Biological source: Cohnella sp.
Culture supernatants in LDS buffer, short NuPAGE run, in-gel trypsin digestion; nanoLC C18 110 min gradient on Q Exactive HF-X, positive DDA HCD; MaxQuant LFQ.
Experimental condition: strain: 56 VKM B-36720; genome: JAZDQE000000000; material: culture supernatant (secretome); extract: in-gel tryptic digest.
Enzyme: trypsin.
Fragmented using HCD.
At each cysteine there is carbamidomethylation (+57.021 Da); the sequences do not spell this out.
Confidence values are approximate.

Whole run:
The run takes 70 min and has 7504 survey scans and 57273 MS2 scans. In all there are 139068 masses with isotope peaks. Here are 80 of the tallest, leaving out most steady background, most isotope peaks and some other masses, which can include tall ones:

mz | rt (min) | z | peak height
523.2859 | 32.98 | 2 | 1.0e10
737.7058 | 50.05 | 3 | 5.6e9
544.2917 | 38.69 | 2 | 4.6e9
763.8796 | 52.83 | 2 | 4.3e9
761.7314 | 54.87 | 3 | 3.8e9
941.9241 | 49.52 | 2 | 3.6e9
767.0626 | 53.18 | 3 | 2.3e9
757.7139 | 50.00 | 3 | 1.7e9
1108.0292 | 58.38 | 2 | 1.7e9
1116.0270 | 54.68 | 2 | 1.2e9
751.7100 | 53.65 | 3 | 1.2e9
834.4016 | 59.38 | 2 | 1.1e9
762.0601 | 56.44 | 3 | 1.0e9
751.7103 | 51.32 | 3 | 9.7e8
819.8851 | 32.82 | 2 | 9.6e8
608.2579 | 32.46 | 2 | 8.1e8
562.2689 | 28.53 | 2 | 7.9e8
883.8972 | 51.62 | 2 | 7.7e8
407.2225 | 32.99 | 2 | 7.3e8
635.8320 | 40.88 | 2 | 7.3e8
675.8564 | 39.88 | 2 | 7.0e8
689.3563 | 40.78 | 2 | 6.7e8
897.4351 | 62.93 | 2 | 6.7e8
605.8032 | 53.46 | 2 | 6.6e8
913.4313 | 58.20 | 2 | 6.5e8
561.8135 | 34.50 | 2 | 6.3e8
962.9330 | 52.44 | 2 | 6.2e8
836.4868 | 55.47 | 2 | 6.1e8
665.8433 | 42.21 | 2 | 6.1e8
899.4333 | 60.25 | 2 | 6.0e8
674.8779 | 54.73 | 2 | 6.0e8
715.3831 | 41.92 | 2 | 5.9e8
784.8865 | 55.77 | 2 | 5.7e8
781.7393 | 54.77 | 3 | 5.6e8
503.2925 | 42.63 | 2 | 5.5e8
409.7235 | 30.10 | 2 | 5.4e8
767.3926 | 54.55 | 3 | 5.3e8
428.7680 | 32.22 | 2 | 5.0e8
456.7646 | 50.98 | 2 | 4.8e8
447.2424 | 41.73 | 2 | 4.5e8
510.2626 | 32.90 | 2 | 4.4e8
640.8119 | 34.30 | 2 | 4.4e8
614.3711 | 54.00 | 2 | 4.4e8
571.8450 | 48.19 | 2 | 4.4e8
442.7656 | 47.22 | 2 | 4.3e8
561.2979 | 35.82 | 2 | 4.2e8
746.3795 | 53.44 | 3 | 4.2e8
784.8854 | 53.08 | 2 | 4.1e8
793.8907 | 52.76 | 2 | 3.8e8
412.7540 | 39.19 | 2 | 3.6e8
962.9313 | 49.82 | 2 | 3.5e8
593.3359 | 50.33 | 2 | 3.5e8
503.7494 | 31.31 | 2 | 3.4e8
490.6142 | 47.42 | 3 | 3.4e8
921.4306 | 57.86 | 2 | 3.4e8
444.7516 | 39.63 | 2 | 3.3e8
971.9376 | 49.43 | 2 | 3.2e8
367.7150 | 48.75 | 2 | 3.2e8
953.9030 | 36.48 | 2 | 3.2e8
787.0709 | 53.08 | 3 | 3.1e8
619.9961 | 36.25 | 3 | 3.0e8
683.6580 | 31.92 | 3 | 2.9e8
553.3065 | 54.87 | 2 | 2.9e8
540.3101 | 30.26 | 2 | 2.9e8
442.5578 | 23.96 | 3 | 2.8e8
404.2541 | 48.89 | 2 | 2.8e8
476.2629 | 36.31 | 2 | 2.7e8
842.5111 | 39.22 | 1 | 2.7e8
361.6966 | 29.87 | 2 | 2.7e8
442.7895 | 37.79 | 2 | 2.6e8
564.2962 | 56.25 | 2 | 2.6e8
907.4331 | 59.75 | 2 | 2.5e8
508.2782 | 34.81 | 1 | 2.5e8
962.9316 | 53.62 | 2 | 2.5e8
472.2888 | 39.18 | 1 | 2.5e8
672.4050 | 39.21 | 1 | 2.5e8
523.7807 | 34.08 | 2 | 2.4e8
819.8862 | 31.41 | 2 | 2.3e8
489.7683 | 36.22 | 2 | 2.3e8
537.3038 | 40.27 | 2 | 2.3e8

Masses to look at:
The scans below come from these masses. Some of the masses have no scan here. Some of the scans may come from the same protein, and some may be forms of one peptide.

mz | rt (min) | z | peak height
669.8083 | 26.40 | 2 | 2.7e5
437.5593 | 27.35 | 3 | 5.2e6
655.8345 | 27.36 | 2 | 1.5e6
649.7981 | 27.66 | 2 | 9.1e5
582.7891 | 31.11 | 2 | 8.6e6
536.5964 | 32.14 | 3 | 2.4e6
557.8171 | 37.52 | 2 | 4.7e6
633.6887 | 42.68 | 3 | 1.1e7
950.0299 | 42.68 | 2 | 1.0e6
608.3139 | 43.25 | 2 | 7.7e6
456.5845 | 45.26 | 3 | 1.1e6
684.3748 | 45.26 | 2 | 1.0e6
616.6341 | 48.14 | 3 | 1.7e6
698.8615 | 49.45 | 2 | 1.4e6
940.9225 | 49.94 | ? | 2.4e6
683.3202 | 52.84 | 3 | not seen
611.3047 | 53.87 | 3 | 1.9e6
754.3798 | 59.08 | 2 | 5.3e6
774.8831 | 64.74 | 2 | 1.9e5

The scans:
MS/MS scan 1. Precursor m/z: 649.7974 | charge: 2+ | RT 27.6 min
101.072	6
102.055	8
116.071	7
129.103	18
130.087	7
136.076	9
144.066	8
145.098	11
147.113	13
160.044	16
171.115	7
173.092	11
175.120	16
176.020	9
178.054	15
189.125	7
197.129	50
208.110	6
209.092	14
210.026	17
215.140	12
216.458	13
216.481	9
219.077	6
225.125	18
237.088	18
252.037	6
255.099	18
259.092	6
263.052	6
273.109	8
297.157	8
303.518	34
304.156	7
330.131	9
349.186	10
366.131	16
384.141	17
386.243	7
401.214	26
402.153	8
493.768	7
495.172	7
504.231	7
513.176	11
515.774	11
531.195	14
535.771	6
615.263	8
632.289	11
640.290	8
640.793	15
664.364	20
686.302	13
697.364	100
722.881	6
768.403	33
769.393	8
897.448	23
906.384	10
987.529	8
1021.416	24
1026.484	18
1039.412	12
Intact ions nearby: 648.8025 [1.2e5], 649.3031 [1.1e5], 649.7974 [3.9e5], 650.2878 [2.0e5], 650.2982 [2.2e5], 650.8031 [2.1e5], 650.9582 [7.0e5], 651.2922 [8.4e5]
Assignment: (ac)-ETEEAPAQPER (confidence 85%); alternatively other (confidence 15%)
Protein: 30S ribosomal protein S1 (rpsA, A0ABT6THN4, Cohnella hashimotonis)
Fragment assignments: y1 = 175.120; y3 = 401.214; y6 = 697.364; y6^2+ = 349.186; y7 = 768.403; y8 = 897.448; y9 = 1026.484; b2 = 273.109; b3 = 402.153; b4 = 531.195; b2-H2O = 255.099; b3-H2O = 384.141; a1 = 144.066; precursor-H2O^2+ = 640.793; internal PAQ = 297.157; internal EEA = 330.131; immonium Q = 101.072; immonium E = 102.055

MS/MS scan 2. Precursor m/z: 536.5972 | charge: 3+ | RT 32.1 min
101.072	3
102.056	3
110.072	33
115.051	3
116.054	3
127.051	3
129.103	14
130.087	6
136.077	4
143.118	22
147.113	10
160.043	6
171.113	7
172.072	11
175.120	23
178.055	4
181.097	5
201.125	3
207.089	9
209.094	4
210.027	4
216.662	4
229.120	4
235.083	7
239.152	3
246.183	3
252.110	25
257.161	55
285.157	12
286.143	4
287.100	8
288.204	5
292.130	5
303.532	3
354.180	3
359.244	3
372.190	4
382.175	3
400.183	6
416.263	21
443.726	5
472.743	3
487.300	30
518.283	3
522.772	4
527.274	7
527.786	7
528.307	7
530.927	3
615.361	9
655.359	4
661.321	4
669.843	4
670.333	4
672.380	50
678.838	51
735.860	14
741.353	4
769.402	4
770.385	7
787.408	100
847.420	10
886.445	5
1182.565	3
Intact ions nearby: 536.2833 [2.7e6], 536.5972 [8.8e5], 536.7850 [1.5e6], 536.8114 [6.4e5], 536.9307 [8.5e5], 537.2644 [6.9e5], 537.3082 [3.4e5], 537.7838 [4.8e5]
Assignment: HNPSQPSWIDRDR (confidence 60%); alternatively other (confidence 40%)
Protein: Transketolase (tkt, A0ABT6TK61, Cohnella hashimotonis), if the peptide is right
Fragment assignments: y1 = 175.120; y8^2+ = 522.772; y11^2+ = 678.838; y12^2+ = 735.860; b2 = 252.110; b2-NH3 = 235.083; internal SQPS = 400.183; immonium Q = 101.072; immonium H = 110.072

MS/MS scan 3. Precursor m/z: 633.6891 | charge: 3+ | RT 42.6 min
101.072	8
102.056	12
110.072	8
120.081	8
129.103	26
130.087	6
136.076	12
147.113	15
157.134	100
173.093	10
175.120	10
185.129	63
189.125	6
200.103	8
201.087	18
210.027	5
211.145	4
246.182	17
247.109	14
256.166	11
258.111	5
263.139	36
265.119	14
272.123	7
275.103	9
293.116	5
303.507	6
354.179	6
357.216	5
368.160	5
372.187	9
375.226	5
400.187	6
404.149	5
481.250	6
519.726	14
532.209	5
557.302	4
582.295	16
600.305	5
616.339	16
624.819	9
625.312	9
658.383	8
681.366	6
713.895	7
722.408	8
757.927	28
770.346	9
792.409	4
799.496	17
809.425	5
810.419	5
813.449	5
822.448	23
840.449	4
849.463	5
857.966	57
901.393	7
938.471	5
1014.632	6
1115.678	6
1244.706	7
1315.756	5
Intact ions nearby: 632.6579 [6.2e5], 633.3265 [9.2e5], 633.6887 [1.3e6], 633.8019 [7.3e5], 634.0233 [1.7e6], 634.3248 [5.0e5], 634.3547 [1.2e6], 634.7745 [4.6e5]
Assignment: AIAEAQAETSKPTLIEVK (confidence 99%)
Protein: Transketolase (tkt, A0ABT6TK61, Cohnella hashimotonis)
Fragment assignments: y1 = 147.113; y2 = 246.182; y3 = 375.226; y7 = 799.496; y9 = 1014.632; y10 = 1115.678; y11 = 1244.706; y12 = 1315.756; y12^2+ = 658.383; y13^2+ = 722.408; y14^2+ = 757.927; y15^2+ = 822.448; y16^2+ = 857.966; b2 = 185.129; b3 = 256.166; y1-H2O = 129.103; y1-NH3 = 130.087; y3-H2O = 357.216; y13-NH3^2+ = 713.895; y15-H2O^2+ = 813.449; a2 = 157.134; internal AE-CO = 173.093; internal AQ = 200.103; internal AE = 201.087; internal AEA = 272.123; internal AEAQ = 400.187; immonium Q = 101.072; immonium E = 102.056

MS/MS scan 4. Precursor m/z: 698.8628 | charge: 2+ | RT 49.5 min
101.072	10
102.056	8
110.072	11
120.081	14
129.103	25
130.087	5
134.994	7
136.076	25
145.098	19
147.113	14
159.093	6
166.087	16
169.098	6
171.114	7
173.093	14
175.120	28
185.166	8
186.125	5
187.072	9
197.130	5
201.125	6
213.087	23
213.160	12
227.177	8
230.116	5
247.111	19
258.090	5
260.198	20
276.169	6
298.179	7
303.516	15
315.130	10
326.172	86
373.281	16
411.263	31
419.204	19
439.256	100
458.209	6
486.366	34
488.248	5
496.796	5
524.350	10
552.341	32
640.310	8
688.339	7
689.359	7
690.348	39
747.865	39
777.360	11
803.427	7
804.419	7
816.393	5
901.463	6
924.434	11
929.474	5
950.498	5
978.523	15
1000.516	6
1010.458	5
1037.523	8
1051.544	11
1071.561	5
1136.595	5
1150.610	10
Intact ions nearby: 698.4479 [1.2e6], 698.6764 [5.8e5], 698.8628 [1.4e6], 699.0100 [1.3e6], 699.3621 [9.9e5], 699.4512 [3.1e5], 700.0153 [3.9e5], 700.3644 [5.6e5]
Assignment: RFDGYGWQVLR (confidence 90%)
Protein: Transketolase (tkt, A0ABT6TK61, Cohnella hashimotonis)
Fragment assignments: y1 = 175.120; y8 = 978.523; b3 = 419.204; b8 = 1010.458; b4-H2O = 458.209; precursor-NH3^2+ = 690.348; immonium Q = 101.072; immonium F = 120.081; immonium Y = 136.076; immonium W = 159.093

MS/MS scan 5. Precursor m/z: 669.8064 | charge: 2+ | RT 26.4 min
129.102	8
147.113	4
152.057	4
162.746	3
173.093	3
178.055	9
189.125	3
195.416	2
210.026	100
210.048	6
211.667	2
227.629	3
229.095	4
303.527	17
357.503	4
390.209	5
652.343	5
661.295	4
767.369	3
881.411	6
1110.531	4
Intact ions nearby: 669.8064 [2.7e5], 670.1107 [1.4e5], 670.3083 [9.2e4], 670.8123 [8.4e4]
Assignment: NNTQNDYVTNR (confidence 99%)
Protein: Rqc2 homolog RqcH (rqcH, A0ABT6THY2, Cohnella hashimotonis)
Fragment assignments: y3 = 390.209; y5 = 652.343; y6 = 767.369; y7 = 881.411; y9 = 1110.531; b2 = 229.095; precursor-NH3^2+ = 661.295

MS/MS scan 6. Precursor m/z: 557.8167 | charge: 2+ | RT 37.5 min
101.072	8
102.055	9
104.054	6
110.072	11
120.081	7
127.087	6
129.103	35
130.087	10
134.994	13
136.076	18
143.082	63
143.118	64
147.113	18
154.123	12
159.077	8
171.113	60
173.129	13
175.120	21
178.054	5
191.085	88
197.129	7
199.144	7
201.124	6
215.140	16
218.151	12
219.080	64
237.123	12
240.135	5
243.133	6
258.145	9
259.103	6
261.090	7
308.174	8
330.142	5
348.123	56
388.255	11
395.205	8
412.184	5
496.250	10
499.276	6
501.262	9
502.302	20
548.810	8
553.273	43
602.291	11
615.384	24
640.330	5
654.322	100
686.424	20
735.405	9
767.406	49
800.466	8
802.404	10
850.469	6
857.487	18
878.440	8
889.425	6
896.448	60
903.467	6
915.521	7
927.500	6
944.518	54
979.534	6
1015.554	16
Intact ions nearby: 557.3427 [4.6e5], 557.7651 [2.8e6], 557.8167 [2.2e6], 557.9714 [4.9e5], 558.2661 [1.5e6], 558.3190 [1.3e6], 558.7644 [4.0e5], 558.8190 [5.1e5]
Assignment: VASGNALNGLAK (confidence 80%); alternatively VASGNAINGLAK (confidence 20%)
The sequence fits with Ile and with Leu.
Protein: Transketolase (tkt, A0ABT6TK61, Cohnella hashimotonis)
Fragment assignments under the best match: y1 = 147.113; y2 = 218.151; y4 = 388.255; y5 = 502.302; y6 = 615.384; y7 = 686.424; y8 = 800.466; y9 = 857.487; y10 = 944.518; y11 = 1015.554; b2 = 171.113; b3 = 258.145; y1-H2O = 129.103; y1-NH3 = 130.087; y2-NH3 = 201.124; y10-NH3 = 927.500; y11-H2O^2+ = 499.276; b3-H2O = 240.135; b5-NH3 = 412.184; a2 = 143.118; precursor-H2O^2+ = 548.810; internal SGN = 259.103; internal ASGN = 330.142

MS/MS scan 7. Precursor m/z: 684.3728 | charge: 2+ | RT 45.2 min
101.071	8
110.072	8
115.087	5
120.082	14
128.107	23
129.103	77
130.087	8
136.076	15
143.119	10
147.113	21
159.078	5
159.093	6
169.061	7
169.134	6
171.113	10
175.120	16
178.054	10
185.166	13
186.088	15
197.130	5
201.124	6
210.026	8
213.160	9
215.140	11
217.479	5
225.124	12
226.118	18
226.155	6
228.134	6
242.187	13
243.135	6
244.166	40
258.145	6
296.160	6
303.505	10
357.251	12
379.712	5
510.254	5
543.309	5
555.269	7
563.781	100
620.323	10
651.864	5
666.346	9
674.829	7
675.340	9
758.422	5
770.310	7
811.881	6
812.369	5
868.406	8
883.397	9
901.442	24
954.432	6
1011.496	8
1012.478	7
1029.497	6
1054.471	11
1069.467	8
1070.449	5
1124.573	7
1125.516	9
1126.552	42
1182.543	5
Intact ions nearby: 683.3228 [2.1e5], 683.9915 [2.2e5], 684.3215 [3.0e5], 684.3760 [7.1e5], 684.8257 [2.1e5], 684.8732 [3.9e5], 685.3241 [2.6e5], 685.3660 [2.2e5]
Assignment: KLPQGWDADLPK (confidence 99%)
Protein: Transketolase (tkt, A0ABT6TK61, Cohnella hashimotonis)
Fragment assignments: y1 = 147.113; y2 = 244.166; y3 = 357.251; y5 = 543.309; y8 = 901.442; y9 = 1029.497; y10 = 1126.552; y10^2+ = 563.781; y11^2+ = 620.323; b2 = 242.187; b9 = 1011.496; b10 = 1124.573; y1-H2O = 129.103; y1-NH3 = 130.087; y2-H2O = 226.155; y9-NH3 = 1012.478; y10-NH3^2+ = 555.269; immonium Q = 101.071; immonium W = 159.093

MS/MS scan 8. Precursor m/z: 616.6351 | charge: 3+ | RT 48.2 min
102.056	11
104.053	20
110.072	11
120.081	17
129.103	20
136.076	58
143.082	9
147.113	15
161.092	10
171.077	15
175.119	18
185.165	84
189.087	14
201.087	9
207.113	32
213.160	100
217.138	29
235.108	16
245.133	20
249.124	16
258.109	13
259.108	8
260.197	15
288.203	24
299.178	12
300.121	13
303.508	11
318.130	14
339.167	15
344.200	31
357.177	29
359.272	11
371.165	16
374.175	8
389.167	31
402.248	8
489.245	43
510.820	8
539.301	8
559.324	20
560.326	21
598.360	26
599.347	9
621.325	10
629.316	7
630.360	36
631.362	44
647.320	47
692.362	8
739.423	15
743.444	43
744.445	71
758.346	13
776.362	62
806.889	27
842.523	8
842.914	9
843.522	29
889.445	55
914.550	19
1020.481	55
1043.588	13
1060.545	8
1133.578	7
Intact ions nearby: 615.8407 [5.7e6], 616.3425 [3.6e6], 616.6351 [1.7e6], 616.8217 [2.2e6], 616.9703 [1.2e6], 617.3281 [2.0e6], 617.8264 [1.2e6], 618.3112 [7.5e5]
Assignment: EFGMAAAM(ox)NGISLHGGLR (confidence 90%)
Protein: Transketolase (tkt, A0ABT6TK61, Cohnella hashimotonis)
Fragment assignments: y1 = 175.119; y2 = 288.203; y4 = 402.248; y5 = 539.301; y7 = 739.423; y12^2+ = 621.325; y14^2+ = 692.362; b2-H2O = 259.108; a1 = 102.056; a2 = 249.124; immonium M = 104.053; immonium H = 110.072; immonium F = 120.081

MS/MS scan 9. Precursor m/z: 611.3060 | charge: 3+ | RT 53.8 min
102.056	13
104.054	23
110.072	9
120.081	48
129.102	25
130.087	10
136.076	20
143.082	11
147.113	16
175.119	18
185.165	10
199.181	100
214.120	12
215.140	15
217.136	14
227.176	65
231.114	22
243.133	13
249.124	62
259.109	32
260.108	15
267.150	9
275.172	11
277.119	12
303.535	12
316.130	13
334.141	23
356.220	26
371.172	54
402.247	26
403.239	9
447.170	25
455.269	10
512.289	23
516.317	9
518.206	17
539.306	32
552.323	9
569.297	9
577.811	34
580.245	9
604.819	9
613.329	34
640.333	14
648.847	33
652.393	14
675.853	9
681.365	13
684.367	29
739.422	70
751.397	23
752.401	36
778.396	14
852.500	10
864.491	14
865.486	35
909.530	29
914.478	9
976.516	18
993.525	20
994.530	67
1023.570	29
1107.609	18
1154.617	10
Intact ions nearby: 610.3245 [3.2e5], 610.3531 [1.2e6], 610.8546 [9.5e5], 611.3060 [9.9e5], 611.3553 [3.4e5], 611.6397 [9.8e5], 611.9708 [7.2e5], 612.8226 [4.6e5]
Against scan 8, this peptide measures about 15.99 Da lighter. Recurring here: scan 8's y1, y4, y5 and y7. Moved by the same mass, divided by the ion's charge: scan 8's y12^2+ to 613.329, y14^2+ to 684.367.
Assignment: EFGMAAAMNGISLHGGLR (confidence 99%)
Protein: Transketolase (tkt, A0ABT6TK61, Cohnella hashimotonis)
Fragment assignments: y1 = 175.119; y4 = 402.247; y5 = 539.306; y6 = 652.393; y7 = 739.422; y8 = 852.500; y9 = 909.530; y9^2+ = 455.269; y10 = 1023.570; y10^2+ = 512.289; y11 = 1154.617; y11^2+ = 577.811; y12^2+ = 613.329; y13^2+ = 648.847; y14^2+ = 684.367; y16^2+ = 778.396; b2 = 277.119; b3 = 334.141; y11-NH3^2+ = 569.297; y12-NH3^2+ = 604.819; y13-NH3^2+ = 640.333; y14-NH3^2+ = 675.853; b2-H2O = 259.109; b3-H2O = 316.130; b4-H2O = 447.170; b5-H2O = 518.206; a1 = 102.056; a2 = 249.124; internal AA = 143.082; internal AAA = 214.120; internal GMA = 260.108; immonium M = 104.054; immonium H = 110.072; immonium F = 120.081

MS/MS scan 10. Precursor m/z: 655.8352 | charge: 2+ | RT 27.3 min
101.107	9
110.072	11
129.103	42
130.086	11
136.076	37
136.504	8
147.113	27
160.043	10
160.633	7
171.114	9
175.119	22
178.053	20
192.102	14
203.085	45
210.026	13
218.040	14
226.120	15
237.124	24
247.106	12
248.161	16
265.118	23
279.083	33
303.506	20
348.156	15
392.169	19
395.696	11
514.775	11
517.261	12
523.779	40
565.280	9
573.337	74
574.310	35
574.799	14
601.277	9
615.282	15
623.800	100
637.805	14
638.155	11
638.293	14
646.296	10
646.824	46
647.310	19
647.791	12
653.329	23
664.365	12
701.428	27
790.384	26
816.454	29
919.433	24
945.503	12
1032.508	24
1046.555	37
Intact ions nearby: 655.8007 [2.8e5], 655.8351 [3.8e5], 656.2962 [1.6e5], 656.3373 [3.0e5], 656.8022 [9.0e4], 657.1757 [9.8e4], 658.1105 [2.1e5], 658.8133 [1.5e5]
Assignment: YTTEDKPLSTR (confidence 99%)
Protein: Transketolase (tkt, A0ABT6TK61, Cohnella hashimotonis)
Fragment assignments: y1 = 175.119; y5 = 573.337; y6 = 701.428; y7 = 816.454; y8 = 945.503; y9 = 1046.555; y9^2+ = 523.779; y10^2+ = 574.310; b2 = 265.118; y9-H2O^2+ = 514.775; b2-H2O = 247.106; b3-H2O = 348.156; a2 = 237.124; precursor-H2O^2+ = 646.824; immonium K = 101.107; immonium Y = 136.076

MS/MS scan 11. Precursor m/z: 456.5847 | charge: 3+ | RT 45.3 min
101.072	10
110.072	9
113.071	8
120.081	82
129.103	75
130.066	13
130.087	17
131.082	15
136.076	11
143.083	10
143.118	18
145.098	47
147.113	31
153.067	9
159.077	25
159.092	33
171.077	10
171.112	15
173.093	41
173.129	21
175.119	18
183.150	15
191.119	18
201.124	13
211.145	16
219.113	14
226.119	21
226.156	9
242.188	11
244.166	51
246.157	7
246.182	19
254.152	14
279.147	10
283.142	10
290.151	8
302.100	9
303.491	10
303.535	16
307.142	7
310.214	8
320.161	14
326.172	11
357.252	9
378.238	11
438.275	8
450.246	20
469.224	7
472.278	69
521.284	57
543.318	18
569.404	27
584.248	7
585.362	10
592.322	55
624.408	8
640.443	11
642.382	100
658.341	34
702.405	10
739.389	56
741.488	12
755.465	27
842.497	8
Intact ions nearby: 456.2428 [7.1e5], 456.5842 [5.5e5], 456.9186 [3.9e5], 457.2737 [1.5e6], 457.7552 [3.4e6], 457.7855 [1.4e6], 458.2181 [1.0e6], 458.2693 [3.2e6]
The same neutral mass as scan 7, in a different charge state and at about the same time. The peaks in common include scan 7's b2, y1, y2, y3 and y5.
Assignment: KLPQGWDADLPK (confidence 99%)
Protein: Transketolase (tkt, A0ABT6TK61, Cohnella hashimotonis)
Fragment assignments: y1 = 147.113; y2 = 244.166; y3 = 357.252; y4 = 472.278; y5 = 543.318; y6 = 658.341; b2 = 242.188; y1-H2O = 129.103; y1-NH3 = 130.087; y2-H2O = 226.156; b5-NH3^2+ = 254.152; internal PQG = 283.142; internal DAD = 302.100; internal DLP = 326.172; internal PQGW = 469.224; internal PQGWD = 584.248; immonium Q = 101.072; immonium W = 159.092

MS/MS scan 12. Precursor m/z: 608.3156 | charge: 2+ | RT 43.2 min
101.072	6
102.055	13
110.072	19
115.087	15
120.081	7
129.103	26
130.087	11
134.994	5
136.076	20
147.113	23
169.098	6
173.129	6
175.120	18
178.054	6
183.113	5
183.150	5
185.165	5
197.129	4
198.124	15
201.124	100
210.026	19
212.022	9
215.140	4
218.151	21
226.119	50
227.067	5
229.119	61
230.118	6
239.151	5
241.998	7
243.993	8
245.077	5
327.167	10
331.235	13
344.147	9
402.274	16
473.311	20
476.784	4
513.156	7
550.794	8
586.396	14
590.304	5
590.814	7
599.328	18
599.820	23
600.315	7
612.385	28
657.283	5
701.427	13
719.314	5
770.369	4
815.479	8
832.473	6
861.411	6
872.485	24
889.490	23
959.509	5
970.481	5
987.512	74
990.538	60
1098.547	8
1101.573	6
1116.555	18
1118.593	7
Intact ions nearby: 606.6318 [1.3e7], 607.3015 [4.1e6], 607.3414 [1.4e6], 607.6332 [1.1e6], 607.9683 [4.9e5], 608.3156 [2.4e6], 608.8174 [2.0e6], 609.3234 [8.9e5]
Assignment: VEDGNDLAALAK (confidence 99%)
Protein: Transketolase (tkt, A0ABT6TK61, Cohnella hashimotonis)
Fragment assignments: y1 = 147.113; y2 = 218.151; y3 = 331.235; y4 = 402.274; y5 = 473.311; y6 = 586.396; y7 = 701.427; y9 = 872.485; y10 = 987.512; y11 = 1116.555; b2 = 229.119; b3 = 344.147; y1-H2O = 129.103; y1-NH3 = 130.087; y10-NH3 = 970.481; y11-H2O = 1098.547; a2 = 201.124; internal ED-H2O = 227.067; internal ED = 245.077; immonium E = 102.055

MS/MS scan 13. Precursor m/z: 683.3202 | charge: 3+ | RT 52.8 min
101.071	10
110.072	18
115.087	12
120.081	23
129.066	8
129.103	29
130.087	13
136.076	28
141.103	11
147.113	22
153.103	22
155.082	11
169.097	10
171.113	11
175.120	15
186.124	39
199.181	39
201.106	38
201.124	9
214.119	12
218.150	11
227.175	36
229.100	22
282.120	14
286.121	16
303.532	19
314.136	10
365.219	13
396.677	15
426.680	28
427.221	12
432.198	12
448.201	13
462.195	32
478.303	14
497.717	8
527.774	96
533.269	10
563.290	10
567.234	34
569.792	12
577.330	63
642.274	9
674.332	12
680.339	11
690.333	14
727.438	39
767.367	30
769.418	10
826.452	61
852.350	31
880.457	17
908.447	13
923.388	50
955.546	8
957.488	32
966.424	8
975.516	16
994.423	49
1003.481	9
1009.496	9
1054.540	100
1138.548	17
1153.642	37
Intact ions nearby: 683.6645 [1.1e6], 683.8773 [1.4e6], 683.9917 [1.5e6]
Assignment: SGHPGMPMGAAPMGYQLFAK (confidence 90%)
Protein: Transketolase (tkt, A0ABT6TK61, Cohnella hashimotonis)
Fragment assignments: y1 = 147.113; y2 = 218.150; y3 = 365.219; y4 = 478.303; y6 = 769.418; y7 = 826.452; y8 = 957.488; y9 = 1054.540; y9^2+ = 527.774; y10^2+ = 563.290; b3 = 282.120; b6 = 567.234; b9 = 852.350; b9^2+ = 426.680; b10 = 923.388; b10^2+ = 462.195; b11 = 994.423; b11^2+ = 497.717; y1-H2O = 129.103; y1-NH3 = 130.087; y2-NH3 = 201.124; a11 = 966.424; internal GA = 129.066; internal AP-CO = 141.103; internal PG = 155.082; internal AP = 169.097; internal MP-CO = 201.106; internal MP = 229.100; internal PGM = 286.121; internal PMGYQL = 690.333; immonium Q = 101.071; immonium H = 110.072; immonium F = 120.081; immonium Y = 136.076

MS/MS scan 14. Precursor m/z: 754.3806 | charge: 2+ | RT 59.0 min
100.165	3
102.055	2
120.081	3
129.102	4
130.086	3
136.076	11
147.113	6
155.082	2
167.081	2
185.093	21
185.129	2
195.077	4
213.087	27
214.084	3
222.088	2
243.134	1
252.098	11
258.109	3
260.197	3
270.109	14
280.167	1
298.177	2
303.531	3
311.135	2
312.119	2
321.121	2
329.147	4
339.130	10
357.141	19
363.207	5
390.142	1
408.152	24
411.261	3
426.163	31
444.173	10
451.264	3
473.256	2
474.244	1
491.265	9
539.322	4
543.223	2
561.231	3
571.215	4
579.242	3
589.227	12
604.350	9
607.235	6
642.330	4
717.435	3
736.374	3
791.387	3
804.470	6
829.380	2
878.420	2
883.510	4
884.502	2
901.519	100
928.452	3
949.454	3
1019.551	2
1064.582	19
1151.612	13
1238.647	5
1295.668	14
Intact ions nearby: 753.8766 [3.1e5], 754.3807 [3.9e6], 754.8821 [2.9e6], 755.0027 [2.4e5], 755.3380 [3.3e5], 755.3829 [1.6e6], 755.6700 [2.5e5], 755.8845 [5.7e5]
Assignment: LAIEMASPFGWER picked at isotope +1 (confidence 55%); alternatively other (confidence 45%)
Protein: Transketolase (tkt, A0ABT6TK61, Cohnella hashimotonis), if the peptide is right
Fragment assignments: y6 = 791.387; y7 = 878.420; y8 = 949.454; b2 = 185.129; immonium E = 102.055; immonium F = 120.081

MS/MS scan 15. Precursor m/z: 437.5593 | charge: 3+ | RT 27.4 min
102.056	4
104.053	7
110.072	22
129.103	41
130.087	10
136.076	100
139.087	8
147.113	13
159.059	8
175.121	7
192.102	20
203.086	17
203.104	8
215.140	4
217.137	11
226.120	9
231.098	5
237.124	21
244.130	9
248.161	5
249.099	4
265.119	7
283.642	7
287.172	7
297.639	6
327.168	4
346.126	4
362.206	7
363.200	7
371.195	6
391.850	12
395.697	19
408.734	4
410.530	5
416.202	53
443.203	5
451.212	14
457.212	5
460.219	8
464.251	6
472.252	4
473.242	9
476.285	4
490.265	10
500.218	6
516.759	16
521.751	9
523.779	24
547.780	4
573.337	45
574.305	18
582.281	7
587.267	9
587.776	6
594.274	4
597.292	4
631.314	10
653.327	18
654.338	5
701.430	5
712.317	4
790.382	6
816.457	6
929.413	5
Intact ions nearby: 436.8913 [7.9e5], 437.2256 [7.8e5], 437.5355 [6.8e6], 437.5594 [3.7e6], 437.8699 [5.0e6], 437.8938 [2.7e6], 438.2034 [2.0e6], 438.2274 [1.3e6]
Same neutral mass as scan 10, at another charge and at about the same time. Recurring here: that scan's b2, y1, y5, y6, y7, y9^2+ and y10^2+.
Assignment: YTTEDKPLSTR (confidence 99%)
Protein: Transketolase (tkt, A0ABT6TK61, Cohnella hashimotonis)
Fragment assignments: y1 = 175.121; y3 = 363.200; y4 = 476.285; y5 = 573.337; y5^2+ = 287.172; y6 = 701.430; y7 = 816.457; y7^2+ = 408.734; y9^2+ = 523.779; y10^2+ = 574.305; b2 = 265.119; y8-H2O^2+ = 464.251; a2 = 237.124; internal TED = 346.126; immonium E = 102.056; immonium Y = 136.076

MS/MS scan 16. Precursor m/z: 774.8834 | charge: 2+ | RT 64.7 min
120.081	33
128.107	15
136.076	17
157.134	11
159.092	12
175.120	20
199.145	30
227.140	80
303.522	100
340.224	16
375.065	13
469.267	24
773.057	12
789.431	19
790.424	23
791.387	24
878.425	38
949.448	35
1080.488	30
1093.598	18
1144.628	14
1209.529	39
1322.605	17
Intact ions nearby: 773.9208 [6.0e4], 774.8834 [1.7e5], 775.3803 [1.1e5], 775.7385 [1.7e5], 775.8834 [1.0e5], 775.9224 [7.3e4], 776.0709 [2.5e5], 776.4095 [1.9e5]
Assignment: (ac)-LAIEMASPFGWER (confidence 85%); alternatively other (confidence 15%)
Protein: Transketolase (tkt, A0ABT6TK61, Cohnella hashimotonis)
Fragment assignments: y1 = 175.120; y6 = 791.387; y7 = 878.425; y8 = 949.448; y9 = 1080.488; y10 = 1209.529; y11 = 1322.605; b2 = 227.140; b3 = 340.224; b4 = 469.267; a1 = 128.107; a2 = 199.145; immonium F = 120.081; immonium W = 159.092

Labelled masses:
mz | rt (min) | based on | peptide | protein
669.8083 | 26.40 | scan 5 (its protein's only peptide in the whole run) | NNTQNDYVTNR | rqcH (rests on one peptide)
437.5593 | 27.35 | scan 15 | YTTEDKPLSTR | tkt
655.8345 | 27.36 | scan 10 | YTTEDKPLSTR | tkt
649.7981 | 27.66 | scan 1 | (ac)-ETEEAPAQPER | rpsA
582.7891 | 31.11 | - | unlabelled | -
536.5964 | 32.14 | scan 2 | HNPSQPSWIDRDR (uncertain) | tkt, if the peptide is right
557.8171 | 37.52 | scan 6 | VASGNALNGLAK (I or L uncertain) | tkt
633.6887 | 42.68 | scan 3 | AIAEAQAETSKPTLIEVK | tkt
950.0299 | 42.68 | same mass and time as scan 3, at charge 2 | AIAEAQAETSKPTLIEVK | tkt
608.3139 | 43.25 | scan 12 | VEDGNDLAALAK | tkt
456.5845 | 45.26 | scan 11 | KLPQGWDADLPK | tkt
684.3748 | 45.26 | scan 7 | KLPQGWDADLPK | tkt
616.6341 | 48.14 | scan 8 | EFGMAAAM(ox)NGISLHGGLR | tkt
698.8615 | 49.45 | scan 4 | RFDGYGWQVLR | tkt
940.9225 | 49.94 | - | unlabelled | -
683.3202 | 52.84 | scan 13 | SGHPGMPMGAAPMGYQLFAK | tkt
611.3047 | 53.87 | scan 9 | EFGMAAAMNGISLHGGLR | tkt
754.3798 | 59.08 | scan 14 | LAIEMASPFGWER picked at isotope +1 (uncertain) | tkt, if the peptide is right
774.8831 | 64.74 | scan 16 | (ac)-LAIEMASPFGWER | tkt

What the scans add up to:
- Scans 3, 4, 6, 7, 8, 9, 10, 11, 12, 13, 15 and 16: 9 peptides of Transketolase (tkt, A0ABT6TK61, Cohnella hashimotonis). These scans cover residues 29-48, 209-249, 341-375, 417-434 and 616-628 of its 670 residues. Scans 2 and 14 may belong here too.